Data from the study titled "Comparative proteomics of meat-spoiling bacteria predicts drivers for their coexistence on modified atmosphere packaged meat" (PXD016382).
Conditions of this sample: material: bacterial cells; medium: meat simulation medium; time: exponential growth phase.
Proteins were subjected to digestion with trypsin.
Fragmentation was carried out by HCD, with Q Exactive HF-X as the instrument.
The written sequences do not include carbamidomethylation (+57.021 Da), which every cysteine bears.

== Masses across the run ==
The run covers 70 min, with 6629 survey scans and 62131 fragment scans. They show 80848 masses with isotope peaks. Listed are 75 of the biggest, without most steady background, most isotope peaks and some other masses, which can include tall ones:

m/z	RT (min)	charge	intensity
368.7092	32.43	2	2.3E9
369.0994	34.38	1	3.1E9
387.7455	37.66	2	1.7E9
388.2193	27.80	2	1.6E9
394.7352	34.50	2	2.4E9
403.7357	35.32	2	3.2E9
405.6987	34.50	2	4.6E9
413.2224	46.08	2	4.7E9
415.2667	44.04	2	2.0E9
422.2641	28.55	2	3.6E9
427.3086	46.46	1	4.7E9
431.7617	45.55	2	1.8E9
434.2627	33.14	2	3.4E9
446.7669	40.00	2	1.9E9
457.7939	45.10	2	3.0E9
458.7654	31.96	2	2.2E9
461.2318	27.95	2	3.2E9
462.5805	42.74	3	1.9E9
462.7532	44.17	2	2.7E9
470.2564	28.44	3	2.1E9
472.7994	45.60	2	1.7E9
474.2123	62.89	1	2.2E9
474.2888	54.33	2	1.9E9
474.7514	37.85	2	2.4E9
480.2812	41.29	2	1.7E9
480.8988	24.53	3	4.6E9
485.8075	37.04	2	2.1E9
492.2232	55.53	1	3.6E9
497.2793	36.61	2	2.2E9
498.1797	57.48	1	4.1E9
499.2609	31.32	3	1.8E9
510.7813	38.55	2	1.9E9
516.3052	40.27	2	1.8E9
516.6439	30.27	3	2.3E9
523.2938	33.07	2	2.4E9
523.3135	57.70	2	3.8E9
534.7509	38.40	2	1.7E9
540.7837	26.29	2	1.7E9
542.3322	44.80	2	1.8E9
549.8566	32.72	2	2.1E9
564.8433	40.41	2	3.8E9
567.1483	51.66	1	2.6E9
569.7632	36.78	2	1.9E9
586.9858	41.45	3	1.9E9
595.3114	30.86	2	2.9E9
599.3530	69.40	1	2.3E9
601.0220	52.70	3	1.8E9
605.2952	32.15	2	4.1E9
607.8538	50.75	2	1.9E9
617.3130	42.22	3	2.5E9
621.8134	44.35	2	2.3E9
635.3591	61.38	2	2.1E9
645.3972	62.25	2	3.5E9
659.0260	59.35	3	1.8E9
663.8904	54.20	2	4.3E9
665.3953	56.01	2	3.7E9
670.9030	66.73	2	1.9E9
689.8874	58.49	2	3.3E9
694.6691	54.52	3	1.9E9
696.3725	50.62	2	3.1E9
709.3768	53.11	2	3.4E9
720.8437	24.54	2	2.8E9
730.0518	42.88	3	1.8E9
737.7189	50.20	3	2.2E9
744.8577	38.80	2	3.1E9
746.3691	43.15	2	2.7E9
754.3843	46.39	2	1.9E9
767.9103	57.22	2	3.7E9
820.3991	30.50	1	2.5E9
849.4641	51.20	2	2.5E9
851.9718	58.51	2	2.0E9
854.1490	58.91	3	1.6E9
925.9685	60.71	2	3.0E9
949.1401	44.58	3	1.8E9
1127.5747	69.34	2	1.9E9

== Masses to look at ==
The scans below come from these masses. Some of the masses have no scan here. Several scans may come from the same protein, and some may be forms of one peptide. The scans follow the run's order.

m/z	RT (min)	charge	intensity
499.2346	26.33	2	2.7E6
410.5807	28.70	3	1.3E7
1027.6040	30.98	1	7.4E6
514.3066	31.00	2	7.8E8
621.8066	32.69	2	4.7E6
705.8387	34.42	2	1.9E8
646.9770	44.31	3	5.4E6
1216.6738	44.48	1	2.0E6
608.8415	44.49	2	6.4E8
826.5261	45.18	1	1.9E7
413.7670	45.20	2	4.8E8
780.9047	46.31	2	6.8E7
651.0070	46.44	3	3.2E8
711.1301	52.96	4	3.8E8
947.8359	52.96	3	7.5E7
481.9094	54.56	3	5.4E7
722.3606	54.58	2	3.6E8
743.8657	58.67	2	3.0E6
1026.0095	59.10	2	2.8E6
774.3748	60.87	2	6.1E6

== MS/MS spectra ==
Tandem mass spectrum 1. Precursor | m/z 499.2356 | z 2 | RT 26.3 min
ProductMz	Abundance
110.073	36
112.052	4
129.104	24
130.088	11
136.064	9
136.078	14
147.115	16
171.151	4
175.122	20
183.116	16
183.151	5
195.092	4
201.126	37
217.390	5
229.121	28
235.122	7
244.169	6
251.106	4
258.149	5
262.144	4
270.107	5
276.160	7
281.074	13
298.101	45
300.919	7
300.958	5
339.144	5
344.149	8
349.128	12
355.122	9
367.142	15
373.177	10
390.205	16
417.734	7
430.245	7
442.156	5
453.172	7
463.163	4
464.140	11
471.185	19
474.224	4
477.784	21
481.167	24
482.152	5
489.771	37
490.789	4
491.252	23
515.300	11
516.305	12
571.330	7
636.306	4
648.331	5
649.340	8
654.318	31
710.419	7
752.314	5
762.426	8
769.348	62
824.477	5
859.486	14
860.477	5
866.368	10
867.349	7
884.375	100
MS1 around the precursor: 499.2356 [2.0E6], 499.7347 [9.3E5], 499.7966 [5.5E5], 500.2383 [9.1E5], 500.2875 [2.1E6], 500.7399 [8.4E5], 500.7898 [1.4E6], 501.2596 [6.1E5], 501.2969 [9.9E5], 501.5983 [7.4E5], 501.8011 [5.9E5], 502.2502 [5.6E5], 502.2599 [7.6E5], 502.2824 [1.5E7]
Ions assigned: 147.115: y1, 276.160: y2, 390.205: y3, 491.252: y4, 654.318: y5, 769.348: y6, 884.375: y7, 229.121: b2, 344.149: b3, 129.104: y1-18, 130.088: y1-17, 258.149: y2-18, 373.177: y3-17, 474.224: y4-17, 636.306: y5-18, 752.314: y6-17, 866.368: y7-18, 867.349: y7-17, 201.126: a2, 136.078: immonium Y
Possible peptides:
#1 IDDYTNEK, probability 99%
Source protein: VOC family protein (RAK27_00425, A0AAW9K155)

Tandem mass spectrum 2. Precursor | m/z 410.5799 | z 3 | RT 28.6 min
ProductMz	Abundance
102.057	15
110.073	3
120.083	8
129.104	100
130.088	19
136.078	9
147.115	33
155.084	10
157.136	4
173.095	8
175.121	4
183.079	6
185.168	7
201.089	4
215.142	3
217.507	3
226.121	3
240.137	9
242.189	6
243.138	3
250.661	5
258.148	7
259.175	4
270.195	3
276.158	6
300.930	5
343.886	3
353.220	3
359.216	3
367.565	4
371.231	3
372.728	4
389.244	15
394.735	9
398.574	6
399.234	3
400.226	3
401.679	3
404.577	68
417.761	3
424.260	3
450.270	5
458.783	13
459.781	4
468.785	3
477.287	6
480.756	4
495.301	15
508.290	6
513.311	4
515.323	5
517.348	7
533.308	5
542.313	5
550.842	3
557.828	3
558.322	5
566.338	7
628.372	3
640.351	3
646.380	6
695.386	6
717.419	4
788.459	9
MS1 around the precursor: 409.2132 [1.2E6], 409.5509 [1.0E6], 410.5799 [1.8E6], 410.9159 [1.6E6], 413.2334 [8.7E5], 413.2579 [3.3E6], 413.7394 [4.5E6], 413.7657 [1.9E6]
Ions assigned: 147.115: y1, 276.158: y2, 389.244: y3, 517.348: y4, 259.175: y4^2, 646.380: y5, 717.419: y6, 359.216: y6^2, 788.459: y7, 394.735: y7^2, 458.783: y8^2, 515.323: y9^2, 343.886: y9^3, 550.842: y10^2, 367.565: y10^3, 201.089: b2, 513.311: b5, 542.313: b10^2, 129.104: y1-18, 130.088: y1-17, 258.148: y2-18, 371.231: y3-18, 250.661: y4-17^2, 628.372: y5-18, 450.270: y8-17^2, 183.079: b2-18, 424.260: b4-18, 495.301: b5-18, 566.338: b6-18, 695.386: b7-18, 468.785: b9-18^2, 533.308: b10-18^2, 102.057: a1, 173.095: a2, 404.577: parent-18^3, 215.142: internal-LE-28, 242.189: internal-LK, 243.138: internal-LE, 400.226: internal-KAAE
Possible peptides:
#1 EALKAAEKLEK, probability 99%
Source protein: Alpha-ketoacid dehydrogenase subunit beta (RAK27_16745, A0AAW9KDU2)

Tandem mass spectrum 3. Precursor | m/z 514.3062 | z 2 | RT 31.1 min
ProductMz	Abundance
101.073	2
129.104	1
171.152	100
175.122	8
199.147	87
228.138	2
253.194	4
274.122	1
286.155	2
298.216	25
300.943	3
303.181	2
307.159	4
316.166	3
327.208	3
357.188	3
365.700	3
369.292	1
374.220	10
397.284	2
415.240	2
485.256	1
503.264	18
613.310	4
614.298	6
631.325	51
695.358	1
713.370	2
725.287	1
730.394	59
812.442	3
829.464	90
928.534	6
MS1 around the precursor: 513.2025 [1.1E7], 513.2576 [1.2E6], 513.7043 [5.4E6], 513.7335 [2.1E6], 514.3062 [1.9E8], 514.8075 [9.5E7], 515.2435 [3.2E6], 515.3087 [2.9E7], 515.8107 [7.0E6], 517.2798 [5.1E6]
Ions assigned: 175.122: y1, 303.181: y2, 374.220: y3, 503.264: y4, 631.325: y5, 316.166: y5^2, 730.394: y6, 365.700: y6^2, 829.464: y7, 928.534: y8, 199.147: b2, 298.216: b3, 397.284: b4, 286.155: y2-17, 485.256: y4-18, 613.310: y5-18, 614.298: y5-17, 307.159: y5-18^2, 713.370: y6-17, 812.442: y7-17, 171.152: a2, 369.292: a4, 228.138: internal-VQ, 327.208: internal-VVQ, 101.073: immonium Q
Possible peptides:
#1 VVVVQEAQR, probability 99%
Source protein: Alpha-ketoacid dehydrogenase subunit beta (RAK27_16745, A0AAW9KDU2)

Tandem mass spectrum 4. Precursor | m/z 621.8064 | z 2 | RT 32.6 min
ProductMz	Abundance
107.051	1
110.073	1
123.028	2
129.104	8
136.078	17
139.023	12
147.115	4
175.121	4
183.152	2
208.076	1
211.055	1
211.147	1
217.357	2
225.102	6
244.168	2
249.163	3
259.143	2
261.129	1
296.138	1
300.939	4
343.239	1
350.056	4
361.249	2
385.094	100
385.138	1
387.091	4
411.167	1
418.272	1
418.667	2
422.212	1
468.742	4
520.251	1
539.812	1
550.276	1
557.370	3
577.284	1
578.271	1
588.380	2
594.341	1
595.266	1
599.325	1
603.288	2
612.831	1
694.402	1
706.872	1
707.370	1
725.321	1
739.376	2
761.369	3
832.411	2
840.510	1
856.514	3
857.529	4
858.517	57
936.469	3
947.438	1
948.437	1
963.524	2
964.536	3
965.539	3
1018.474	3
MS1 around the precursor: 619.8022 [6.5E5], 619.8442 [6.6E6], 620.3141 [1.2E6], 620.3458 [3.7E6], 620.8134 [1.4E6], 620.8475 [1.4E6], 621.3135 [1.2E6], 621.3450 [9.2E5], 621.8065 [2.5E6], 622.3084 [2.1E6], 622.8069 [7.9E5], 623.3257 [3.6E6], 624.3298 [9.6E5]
Ions assigned: nothing assigned
Possible peptides: unassigned

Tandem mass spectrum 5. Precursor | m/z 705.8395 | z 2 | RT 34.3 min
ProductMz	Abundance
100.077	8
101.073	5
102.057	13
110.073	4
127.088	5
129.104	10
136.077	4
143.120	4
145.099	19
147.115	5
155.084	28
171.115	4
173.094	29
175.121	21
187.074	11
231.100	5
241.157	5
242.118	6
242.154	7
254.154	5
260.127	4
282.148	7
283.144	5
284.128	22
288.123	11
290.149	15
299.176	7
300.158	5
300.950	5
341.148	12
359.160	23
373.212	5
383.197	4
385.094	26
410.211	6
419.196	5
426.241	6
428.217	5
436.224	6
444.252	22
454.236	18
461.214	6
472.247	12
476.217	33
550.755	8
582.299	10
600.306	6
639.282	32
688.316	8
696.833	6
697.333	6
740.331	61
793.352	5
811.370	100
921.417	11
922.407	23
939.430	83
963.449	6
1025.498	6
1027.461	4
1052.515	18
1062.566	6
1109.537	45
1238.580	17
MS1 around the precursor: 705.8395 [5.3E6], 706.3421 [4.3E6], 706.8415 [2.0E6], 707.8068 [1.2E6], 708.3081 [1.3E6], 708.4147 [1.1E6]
Ions assigned: 175.121: y1, 290.149: y2, 419.196: y3, 476.217: y4, 639.282: y5, 740.331: y6, 811.370: y7, 939.430: y8, 1052.515: y9, 1109.537: y10, 1238.580: y11, 173.094: b2, 359.160: b4, 472.247: b5, 600.306: b6, 793.352: y7-18, 921.417: y8-18, 922.407: y8-17, 461.214: y8-18^2, 155.084: b2-18, 284.128: b3-18, 341.148: b4-18, 454.236: b5-18, 582.299: b6-18, 145.099: a2, 444.252: a5, 696.833: parent-18^2, 143.120: internal-GL-28, 171.115: internal-GL, 187.074: internal-EG, 231.100: internal-TE, 242.154: internal-LQ, 282.148: internal-EGL-18, 288.123: internal-TEG, 299.176: internal-GLQ, 300.158: internal-EGL, 428.217: internal-EGLQ, 101.073: immonium Q, 102.057: immonium E, 136.077: immonium Y, 697.333: parent-18^2 iso1
Possible peptides:
#1 ATEGLQATYGEDR, probability 99%
Source protein: Alpha-ketoacid dehydrogenase subunit beta (RAK27_16745, A0AAW9KDU2)

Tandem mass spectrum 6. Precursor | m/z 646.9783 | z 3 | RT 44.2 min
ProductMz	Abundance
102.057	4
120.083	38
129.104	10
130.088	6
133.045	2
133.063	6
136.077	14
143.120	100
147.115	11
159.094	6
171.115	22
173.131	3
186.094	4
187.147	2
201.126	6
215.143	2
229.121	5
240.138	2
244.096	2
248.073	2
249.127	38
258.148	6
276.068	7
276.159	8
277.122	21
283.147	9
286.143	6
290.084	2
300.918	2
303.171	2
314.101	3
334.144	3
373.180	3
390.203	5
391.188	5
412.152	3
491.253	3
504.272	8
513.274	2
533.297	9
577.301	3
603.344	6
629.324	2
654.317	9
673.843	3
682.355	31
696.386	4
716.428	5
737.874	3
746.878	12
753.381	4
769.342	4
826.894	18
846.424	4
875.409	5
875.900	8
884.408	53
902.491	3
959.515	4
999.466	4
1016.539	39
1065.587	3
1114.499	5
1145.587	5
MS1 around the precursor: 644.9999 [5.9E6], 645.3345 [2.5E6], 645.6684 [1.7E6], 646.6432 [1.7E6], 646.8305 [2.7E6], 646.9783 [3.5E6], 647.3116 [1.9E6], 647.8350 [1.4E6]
Ions assigned: 147.115: y1, 276.159: y2, 390.203: y3, 491.253: y4, 654.317: y5, 769.342: y6, 682.355: y11^2, 746.878: y12^2, 826.894: y13^2, 884.408: y14^2, 171.115: b2, 286.143: b3, 129.104: y1-18, 130.088: y1-17, 373.180: y3-17, 673.843: y11-17^2, 737.874: y12-18^2, 875.409: y14-18^2, 875.900: y14-17^2, 143.120: a2, 258.148: a3, 201.126: internal-ID-28, 229.121: internal-ID, 244.096: internal-NE, 248.073: internal-DC-28, 276.068: internal-DC, 290.084: internal-CE, 102.057: immonium E, 133.045: immonium C(cam), 136.077: immonium Y
Possible peptides:
#1 GIDCEPIRIDDYTNEK with an M+1 precursor, probability 99%
Source protein: VOC family protein (RAK27_00425, A0AAW9K155)

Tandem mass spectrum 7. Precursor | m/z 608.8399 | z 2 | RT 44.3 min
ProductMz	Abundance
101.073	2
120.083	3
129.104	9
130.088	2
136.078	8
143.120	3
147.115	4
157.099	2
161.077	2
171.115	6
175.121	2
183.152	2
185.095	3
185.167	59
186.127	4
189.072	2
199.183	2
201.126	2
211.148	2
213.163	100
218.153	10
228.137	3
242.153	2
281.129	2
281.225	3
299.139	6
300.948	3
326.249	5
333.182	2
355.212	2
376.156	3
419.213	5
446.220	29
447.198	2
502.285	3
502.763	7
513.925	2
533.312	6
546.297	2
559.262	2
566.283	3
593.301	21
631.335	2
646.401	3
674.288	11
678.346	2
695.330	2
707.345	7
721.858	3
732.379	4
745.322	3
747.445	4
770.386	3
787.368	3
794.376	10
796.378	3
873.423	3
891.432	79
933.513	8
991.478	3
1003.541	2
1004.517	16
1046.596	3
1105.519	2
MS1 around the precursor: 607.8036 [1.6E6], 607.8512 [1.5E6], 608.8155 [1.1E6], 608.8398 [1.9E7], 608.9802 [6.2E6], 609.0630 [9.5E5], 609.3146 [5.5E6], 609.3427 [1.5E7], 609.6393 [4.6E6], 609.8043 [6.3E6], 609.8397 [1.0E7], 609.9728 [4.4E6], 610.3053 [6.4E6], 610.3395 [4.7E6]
Ions assigned: 147.115: y1, 218.153: y2, 333.182: y3, 593.301: y5, 707.345: y6, 794.376: y7, 891.432: y8, 446.220: y8^2, 1004.517: y9, 502.763: y9^2, 213.163: b2, 326.249: b3, 129.104: y1-18, 130.088: y1-17, 201.126: y2-17, 873.423: y8-18, 185.167: a2, 157.099: internal-PS-28, 183.152: internal-IP-28, 185.095: internal-PS, 211.148: internal-IP, 281.129: internal-PSN-18, 299.139: internal-PSN, 376.156: internal-PYD, 559.262: internal-PSNPY, 674.288: internal-PSNPYD, 136.078: immonium Y
Possible peptides:
#1 IVIPSNPYDAK, probability 99%
Source protein: Alpha-ketoacid dehydrogenase subunit beta (RAK27_16745, A0AAW9KDU2)

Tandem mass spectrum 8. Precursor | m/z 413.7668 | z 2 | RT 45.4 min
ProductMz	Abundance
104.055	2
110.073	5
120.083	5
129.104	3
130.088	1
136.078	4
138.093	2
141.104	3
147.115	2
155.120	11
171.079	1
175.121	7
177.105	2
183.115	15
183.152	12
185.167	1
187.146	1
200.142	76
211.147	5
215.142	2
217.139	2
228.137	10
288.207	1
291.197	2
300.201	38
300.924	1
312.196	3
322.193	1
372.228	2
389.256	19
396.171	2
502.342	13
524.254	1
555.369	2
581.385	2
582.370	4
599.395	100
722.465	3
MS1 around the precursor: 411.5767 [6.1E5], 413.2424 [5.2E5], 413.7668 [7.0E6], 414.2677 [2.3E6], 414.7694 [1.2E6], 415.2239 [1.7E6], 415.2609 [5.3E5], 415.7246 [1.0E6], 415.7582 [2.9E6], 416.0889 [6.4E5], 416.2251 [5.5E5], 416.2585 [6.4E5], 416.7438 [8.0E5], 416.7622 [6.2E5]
Ions assigned: 175.121: y1, 288.207: y2, 389.256: y3, 502.342: y4, 599.395: y5, 300.201: y5^2, 228.137: b2, 372.228: y3-17, 581.385: y5-18, 582.370: y5-17, 291.197: y5-18^2, 200.142: a2, 183.152: internal-LP-28, 187.146: internal-IT-28, 211.147: internal-LP, 215.142: internal-IT, 312.196: internal-PIT
Possible peptides:
#1 NLPITIR, probability 95%
Source protein: Alpha-ketoacid dehydrogenase subunit beta (RAK27_16745, A0AAW9KDU2)

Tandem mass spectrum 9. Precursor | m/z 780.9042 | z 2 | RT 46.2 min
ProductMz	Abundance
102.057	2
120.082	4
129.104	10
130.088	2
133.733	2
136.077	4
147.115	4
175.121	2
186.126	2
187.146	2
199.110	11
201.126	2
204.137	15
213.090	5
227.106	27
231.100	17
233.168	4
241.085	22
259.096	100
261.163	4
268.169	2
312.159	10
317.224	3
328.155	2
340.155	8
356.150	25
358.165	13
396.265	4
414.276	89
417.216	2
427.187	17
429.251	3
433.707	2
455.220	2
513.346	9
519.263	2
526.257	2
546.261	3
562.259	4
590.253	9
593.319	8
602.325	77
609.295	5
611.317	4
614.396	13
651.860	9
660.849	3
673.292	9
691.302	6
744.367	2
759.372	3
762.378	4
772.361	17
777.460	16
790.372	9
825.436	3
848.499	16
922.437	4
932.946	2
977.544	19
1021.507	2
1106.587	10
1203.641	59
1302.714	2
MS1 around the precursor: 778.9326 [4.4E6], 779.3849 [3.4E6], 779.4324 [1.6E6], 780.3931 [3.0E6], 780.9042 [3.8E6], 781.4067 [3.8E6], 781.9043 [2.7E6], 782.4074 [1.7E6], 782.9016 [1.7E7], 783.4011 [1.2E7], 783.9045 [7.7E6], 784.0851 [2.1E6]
Ions assigned: 147.115: y1, 204.137: y2, 317.224: y3, 414.276: y4, 513.346: y5, 614.396: y6, 777.460: y7, 848.499: y8, 977.544: y9, 1106.587: y10, 1203.641: y11, 602.325: y11^2, 1302.714: y12, 651.860: y12^2, 259.096: b2, 358.165: b3, 455.220: b4, 129.104: y1-18, 130.088: y1-17, 186.126: y2-18, 396.265: y4-18, 593.319: y11-18^2, 241.085: b2-18, 340.155: b3-18, 102.057: a1, 231.100: a2, 199.110: internal-PE-28, 201.126: internal-TV, 227.106: internal-PE, 268.169: internal-PLG, 356.150: internal-PEE, 427.187: internal-PEEA, 590.253: internal-PEEAY, 691.302: internal-PEEAYT, 136.077: immonium Y
Possible peptides:
#1 EEVPEEAYTVPLGK, probability 99%
Source protein: Alpha-ketoacid dehydrogenase subunit beta (RAK27_16745, A0AAW9KDU2)

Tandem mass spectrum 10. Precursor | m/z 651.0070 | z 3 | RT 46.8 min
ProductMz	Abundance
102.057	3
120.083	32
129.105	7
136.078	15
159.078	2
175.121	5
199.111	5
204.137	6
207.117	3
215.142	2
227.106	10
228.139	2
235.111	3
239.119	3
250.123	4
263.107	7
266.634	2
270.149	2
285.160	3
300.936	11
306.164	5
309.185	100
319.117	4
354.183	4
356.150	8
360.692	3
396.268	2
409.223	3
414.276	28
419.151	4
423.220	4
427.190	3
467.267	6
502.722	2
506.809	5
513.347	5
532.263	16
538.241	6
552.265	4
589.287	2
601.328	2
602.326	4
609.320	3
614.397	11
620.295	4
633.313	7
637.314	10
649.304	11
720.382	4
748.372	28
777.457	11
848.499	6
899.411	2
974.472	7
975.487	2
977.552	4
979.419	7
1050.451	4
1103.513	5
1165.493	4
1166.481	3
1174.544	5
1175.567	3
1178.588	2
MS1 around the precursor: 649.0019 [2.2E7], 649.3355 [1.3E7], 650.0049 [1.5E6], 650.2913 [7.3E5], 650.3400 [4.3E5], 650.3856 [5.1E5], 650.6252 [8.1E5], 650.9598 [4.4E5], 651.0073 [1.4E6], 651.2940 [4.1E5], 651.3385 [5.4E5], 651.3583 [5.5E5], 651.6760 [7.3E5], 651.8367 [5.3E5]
Against scan 9, the neutral mass is about 390.21 Da heavier. Recurring here: scan 9's y2, y4, y5, y6, y7, y8, y9 and y11^2. Shifted by that mass: that scan's b2 to 649.304 (b5 here), b3 to 748.372 (b6 here).
Ions assigned: 204.137: y2, 414.276: y4, 513.347: y5, 614.397: y6, 777.457: y7, 848.499: y8, 977.552: y9, 602.326: y11^2, 235.111: b2, 649.304: b5, 748.372: b6, 423.220: b7^2, 974.472: b8, 1103.513: b9, 552.265: b9^2, 1174.544: b10, 129.105: y1-18, 396.268: y4-18, 207.117: a2, 720.382: a6, 356.150: internal-PEE, 427.190: internal-PEEA, 102.057: immonium E, 120.083: immonium F, 136.078: immonium Y
Possible peptides:
#1 SFREEVPEEAYTVPLGK, probability 99%
Source protein: Alpha-ketoacid dehydrogenase subunit beta (RAK27_16745, A0AAW9KDU2)

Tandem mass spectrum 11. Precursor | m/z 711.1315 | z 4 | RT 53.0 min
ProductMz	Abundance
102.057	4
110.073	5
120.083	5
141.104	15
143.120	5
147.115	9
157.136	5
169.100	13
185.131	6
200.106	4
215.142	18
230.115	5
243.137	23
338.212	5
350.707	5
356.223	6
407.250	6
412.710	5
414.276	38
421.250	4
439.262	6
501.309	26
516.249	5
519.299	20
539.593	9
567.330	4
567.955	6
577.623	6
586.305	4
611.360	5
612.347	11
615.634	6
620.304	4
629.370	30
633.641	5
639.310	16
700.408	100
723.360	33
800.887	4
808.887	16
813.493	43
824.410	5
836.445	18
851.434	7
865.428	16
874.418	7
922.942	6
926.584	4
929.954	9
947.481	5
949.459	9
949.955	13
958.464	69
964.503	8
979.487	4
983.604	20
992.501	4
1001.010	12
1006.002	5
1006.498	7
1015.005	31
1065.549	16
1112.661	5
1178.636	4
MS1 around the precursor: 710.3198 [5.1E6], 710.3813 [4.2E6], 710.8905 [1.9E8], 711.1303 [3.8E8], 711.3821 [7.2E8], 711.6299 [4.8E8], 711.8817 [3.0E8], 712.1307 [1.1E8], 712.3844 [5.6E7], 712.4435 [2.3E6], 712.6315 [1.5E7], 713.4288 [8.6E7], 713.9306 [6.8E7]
Ions assigned: 147.115: y1, 414.276: y4, 501.309: y5, 629.370: y6, 700.408: y7, 350.707: y7^2, 813.493: y8, 407.250: y8^2, 926.584: y9, 983.604: y10, 169.100: b2, 586.305: b7, 723.360: b8, 824.410: b9, 412.710: b9^2, 808.887: b16^2, 539.593: b16^3, 865.428: b17^2, 929.954: b18^2, 620.304: b18^3, 958.464: b19^2, 639.310: b19^3, 1015.005: b20^2, 611.360: y6-18, 612.347: y6-17, 949.459: b19-18^2, 949.955: b19-17^2, 1006.002: b20-18^2, 1006.498: b20-17^2, 141.104: a2, 157.136: internal-IA-28, 185.131: internal-IA, 200.106: internal-AQ, 215.142: internal-EL-28, 243.137: internal-EL, 102.057: immonium E, 110.073: immonium H, 120.083: immonium F
Possible peptides:
#1 APFGGGVHTPELHSDNLEGLIAQSPGIK, probability 99%
Source protein: Alpha-ketoacid dehydrogenase subunit beta (RAK27_16745, A0AAW9KDU2)

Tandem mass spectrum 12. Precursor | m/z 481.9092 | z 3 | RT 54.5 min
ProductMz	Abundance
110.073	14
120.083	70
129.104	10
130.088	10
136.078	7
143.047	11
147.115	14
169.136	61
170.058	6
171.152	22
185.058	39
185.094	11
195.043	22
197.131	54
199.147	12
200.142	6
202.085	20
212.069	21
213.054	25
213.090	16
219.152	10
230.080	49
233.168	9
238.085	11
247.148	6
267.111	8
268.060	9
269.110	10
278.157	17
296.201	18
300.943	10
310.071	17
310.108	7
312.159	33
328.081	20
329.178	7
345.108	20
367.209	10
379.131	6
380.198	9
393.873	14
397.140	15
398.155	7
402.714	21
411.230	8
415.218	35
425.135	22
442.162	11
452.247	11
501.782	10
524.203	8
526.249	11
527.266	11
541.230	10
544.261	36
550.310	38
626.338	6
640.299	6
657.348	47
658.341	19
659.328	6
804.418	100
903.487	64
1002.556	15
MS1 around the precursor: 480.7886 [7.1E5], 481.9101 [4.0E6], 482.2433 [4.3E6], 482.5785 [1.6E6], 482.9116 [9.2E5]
Ions assigned: 147.115: y1, 278.157: y2, 415.218: y3, 544.261: y4, 657.348: y5, 329.178: y5^2, 804.418: y6, 402.714: y6^2, 903.487: y7, 452.247: y7^2, 1002.556: y8, 501.782: y8^2, 550.310: y9^2, 367.209: y9^3, 230.080: b2, 345.108: b3, 442.162: b4, 541.230: b5, 640.299: b6, 129.104: y1-18, 130.088: y1-17, 526.249: y4-18, 212.069: b2-18, 213.054: b2-17, 328.081: b3-17, 425.135: b4-17, 524.203: b5-17, 202.085: a2, 169.136: internal-PV-28, 171.152: internal-VV-28, 185.094: internal-DP-28, 197.131: internal-PV, 199.147: internal-VV, 213.090: internal-DP, 219.152: internal-VF-28, 247.148: internal-VF, 267.111: internal-EH, 269.110: internal-HM, 296.201: internal-PVV, 312.159: internal-DPV, 380.198: internal-LEH, 398.155: internal-EHM, 411.230: internal-DPVV, 527.266: internal-FLEH, 110.073: immonium H, 120.083: immonium F
Possible peptides:
#1 DNDPVVFLEHMK, probability 99%
Source protein: Alpha-ketoacid dehydrogenase subunit beta (RAK27_16745, A0AAW9KDU2)

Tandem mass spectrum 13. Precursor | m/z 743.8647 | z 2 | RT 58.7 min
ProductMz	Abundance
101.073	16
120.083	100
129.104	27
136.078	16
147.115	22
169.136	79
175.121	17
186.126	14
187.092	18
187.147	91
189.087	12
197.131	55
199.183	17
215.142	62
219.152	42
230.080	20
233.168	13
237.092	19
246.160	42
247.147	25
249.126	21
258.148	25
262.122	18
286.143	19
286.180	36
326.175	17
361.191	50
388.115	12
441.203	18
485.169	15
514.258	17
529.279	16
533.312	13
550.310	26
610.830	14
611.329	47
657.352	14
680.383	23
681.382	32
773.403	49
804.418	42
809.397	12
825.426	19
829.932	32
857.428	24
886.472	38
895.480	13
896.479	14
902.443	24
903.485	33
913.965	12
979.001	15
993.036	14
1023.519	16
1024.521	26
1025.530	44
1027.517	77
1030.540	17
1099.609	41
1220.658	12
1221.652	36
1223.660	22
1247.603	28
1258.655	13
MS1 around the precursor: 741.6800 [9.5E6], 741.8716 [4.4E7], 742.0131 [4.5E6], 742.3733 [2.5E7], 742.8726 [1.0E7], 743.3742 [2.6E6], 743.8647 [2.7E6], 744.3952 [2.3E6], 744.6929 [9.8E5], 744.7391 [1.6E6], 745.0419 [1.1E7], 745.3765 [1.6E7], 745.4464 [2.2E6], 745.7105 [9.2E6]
Ions assigned: 147.115: y1, 657.352: y5, 804.418: y6, 903.485: y7, 1099.609: y9, 550.310: y9^2, 388.115: b3, 485.169: b4, 129.104: y1-18, 120.083: immonium F
Possible peptides:
#1 (carb)-DNDPVVFLEHMK, probability 35%
Source protein: Alpha-ketoacid dehydrogenase subunit beta (RAK27_16745, A0AAW9KDU2), if the peptide is right

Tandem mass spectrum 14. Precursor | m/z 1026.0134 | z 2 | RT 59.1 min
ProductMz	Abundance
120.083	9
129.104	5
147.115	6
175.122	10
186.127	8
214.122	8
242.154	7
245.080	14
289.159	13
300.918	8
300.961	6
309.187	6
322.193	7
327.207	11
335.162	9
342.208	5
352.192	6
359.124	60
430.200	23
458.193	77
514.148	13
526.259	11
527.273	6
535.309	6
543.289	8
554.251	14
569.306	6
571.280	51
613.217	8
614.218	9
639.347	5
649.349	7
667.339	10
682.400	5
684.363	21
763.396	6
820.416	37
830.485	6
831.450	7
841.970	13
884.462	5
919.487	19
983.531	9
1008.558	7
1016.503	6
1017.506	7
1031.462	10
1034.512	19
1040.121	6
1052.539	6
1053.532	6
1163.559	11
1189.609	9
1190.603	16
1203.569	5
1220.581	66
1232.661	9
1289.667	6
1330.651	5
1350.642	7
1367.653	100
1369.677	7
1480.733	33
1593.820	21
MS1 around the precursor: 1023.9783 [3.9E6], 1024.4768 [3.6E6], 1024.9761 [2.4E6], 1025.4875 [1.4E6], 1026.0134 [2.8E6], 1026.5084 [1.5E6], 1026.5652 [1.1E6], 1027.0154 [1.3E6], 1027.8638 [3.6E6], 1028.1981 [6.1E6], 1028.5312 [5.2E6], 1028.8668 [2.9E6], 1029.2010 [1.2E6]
Ions assigned: 175.122: y1, 322.193: y2, 535.309: y5, 649.349: y6, 763.396: y7, 820.416: y8, 919.487: y9, 1034.512: y10, 1163.559: y11, 1220.581: y12, 1367.653: y13, 1480.733: y14, 1593.820: y15, 245.080: b2, 359.124: b3, 458.193: b4, 571.280: b5, 684.363: b6, 1017.506: b9, 1016.503: y10-18, 554.251: b5-17, 667.339: b6-17, 430.200: a4, 186.127: internal-NV-28, 214.122: internal-NV, 327.207: internal-NVL, 120.083: immonium F
Possible peptides:
#1 DENVLIFGEDVGNNGGVFR, probability 99%
Source protein: Alpha-ketoacid dehydrogenase subunit beta (RAK27_16745, A0AAW9KDU2)

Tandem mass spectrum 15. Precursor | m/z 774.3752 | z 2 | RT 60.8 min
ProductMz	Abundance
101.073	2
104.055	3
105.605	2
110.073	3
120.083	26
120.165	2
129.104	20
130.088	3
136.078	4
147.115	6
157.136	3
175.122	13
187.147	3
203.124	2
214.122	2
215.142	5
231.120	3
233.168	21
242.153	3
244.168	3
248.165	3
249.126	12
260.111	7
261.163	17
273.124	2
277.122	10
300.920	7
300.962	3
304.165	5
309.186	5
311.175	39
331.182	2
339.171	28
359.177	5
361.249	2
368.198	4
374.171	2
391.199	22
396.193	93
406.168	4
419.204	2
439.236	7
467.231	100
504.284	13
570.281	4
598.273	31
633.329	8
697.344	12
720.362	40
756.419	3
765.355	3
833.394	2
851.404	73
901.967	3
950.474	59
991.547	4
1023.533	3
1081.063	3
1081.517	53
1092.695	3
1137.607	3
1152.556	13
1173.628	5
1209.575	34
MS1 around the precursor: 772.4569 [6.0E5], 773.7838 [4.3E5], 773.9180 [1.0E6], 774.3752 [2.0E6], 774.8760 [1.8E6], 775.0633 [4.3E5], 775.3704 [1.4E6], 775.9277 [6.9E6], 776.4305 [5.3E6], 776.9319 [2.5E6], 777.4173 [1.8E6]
Ions assigned: 175.122: y1, 304.165: y2, 391.199: y3, 504.284: y4, 633.329: y5, 720.362: y6, 851.404: y7, 950.474: y8, 1081.517: y9, 1152.556: y10, 1209.575: y11, 339.171: b4, 396.193: b5, 467.231: b6, 598.273: b7, 697.344: b8, 374.171: y3-17, 833.394: y7-18, 311.175: a4, 368.198: a5, 439.236: a6, 570.281: a7, 203.124: internal-MV-28, 214.122: internal-GVG, 231.120: internal-MV, 260.111: internal-GAM, 359.177: internal-VGAM, 101.073: immonium Q, 104.055: immonium M
Possible peptides:
#1 (pyro)-QAGVGAMVMSEISER, probability 99%
Source protein: Alpha-ketoacid dehydrogenase subunit beta (RAK27_16745, A0AAW9KDU2)

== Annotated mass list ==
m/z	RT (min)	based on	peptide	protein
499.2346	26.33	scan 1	IDDYTNEK	VOC family protein (A0AAW9K155)
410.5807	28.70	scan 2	EALKAAEKLEK	Alpha-ketoacid dehydrogenase subunit beta (A0AAW9KDU2)
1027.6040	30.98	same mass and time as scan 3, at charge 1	VVVVQEAQR	Alpha-ketoacid dehydrogenase subunit beta (A0AAW9KDU2)
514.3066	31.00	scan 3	VVVVQEAQR	Alpha-ketoacid dehydrogenase subunit beta (A0AAW9KDU2)
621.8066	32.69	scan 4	unassigned	-
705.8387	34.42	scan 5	ATEGLQATYGEDR	Alpha-ketoacid dehydrogenase subunit beta (A0AAW9KDU2)
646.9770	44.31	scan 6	GIDCEPIRIDDYTNEK with an M+1 precursor	VOC family protein (A0AAW9K155)
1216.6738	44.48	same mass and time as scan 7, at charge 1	IVIPSNPYDAK	Alpha-ketoacid dehydrogenase subunit beta (A0AAW9KDU2)
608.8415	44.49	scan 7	IVIPSNPYDAK	Alpha-ketoacid dehydrogenase subunit beta (A0AAW9KDU2)
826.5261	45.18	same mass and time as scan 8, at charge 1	NLPITIR	Alpha-ketoacid dehydrogenase subunit beta (A0AAW9KDU2)
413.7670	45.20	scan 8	NLPITIR	Alpha-ketoacid dehydrogenase subunit beta (A0AAW9KDU2)
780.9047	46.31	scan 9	EEVPEEAYTVPLGK	Alpha-ketoacid dehydrogenase subunit beta (A0AAW9KDU2)
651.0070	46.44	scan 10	SFREEVPEEAYTVPLGK	Alpha-ketoacid dehydrogenase subunit beta (A0AAW9KDU2)
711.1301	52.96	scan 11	APFGGGVHTPELHSDNLEGLIAQSPGIK	Alpha-ketoacid dehydrogenase subunit beta (A0AAW9KDU2)
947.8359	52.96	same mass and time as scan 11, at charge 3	APFGGGVHTPELHSDNLEGLIAQSPGIK	Alpha-ketoacid dehydrogenase subunit beta (A0AAW9KDU2)
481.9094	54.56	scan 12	DNDPVVFLEHMK	Alpha-ketoacid dehydrogenase subunit beta (A0AAW9KDU2)
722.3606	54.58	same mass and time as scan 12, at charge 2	DNDPVVFLEHMK	Alpha-ketoacid dehydrogenase subunit beta (A0AAW9KDU2)
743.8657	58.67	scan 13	(carb)-DNDPVVFLEHMK (only a guess)	Alpha-ketoacid dehydrogenase subunit beta (A0AAW9KDU2), if the peptide is right
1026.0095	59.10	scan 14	DENVLIFGEDVGNNGGVFR	Alpha-ketoacid dehydrogenase subunit beta (A0AAW9KDU2)
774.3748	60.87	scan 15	(pyro)-QAGVGAMVMSEISER	Alpha-ketoacid dehydrogenase subunit beta (A0AAW9KDU2)

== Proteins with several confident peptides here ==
- Scans 1 and 6: 2 peptides of VOC family protein (RAK27_00425, A0AAW9K155). These scans cover residues 95-110 of its 126 residues.
- Scans 2, 3, 5, 7, 8, 9, 10, 11, 12, 14 and 15: 11 peptides of Alpha-ketoacid dehydrogenase subunit beta (RAK27_16745, A0AAW9KDU2). These scans cover residues 21-52, 110-155, 164-175, 179-195, 216-226 and 257-280 of its 325 residues. Scan 13 may belong here too.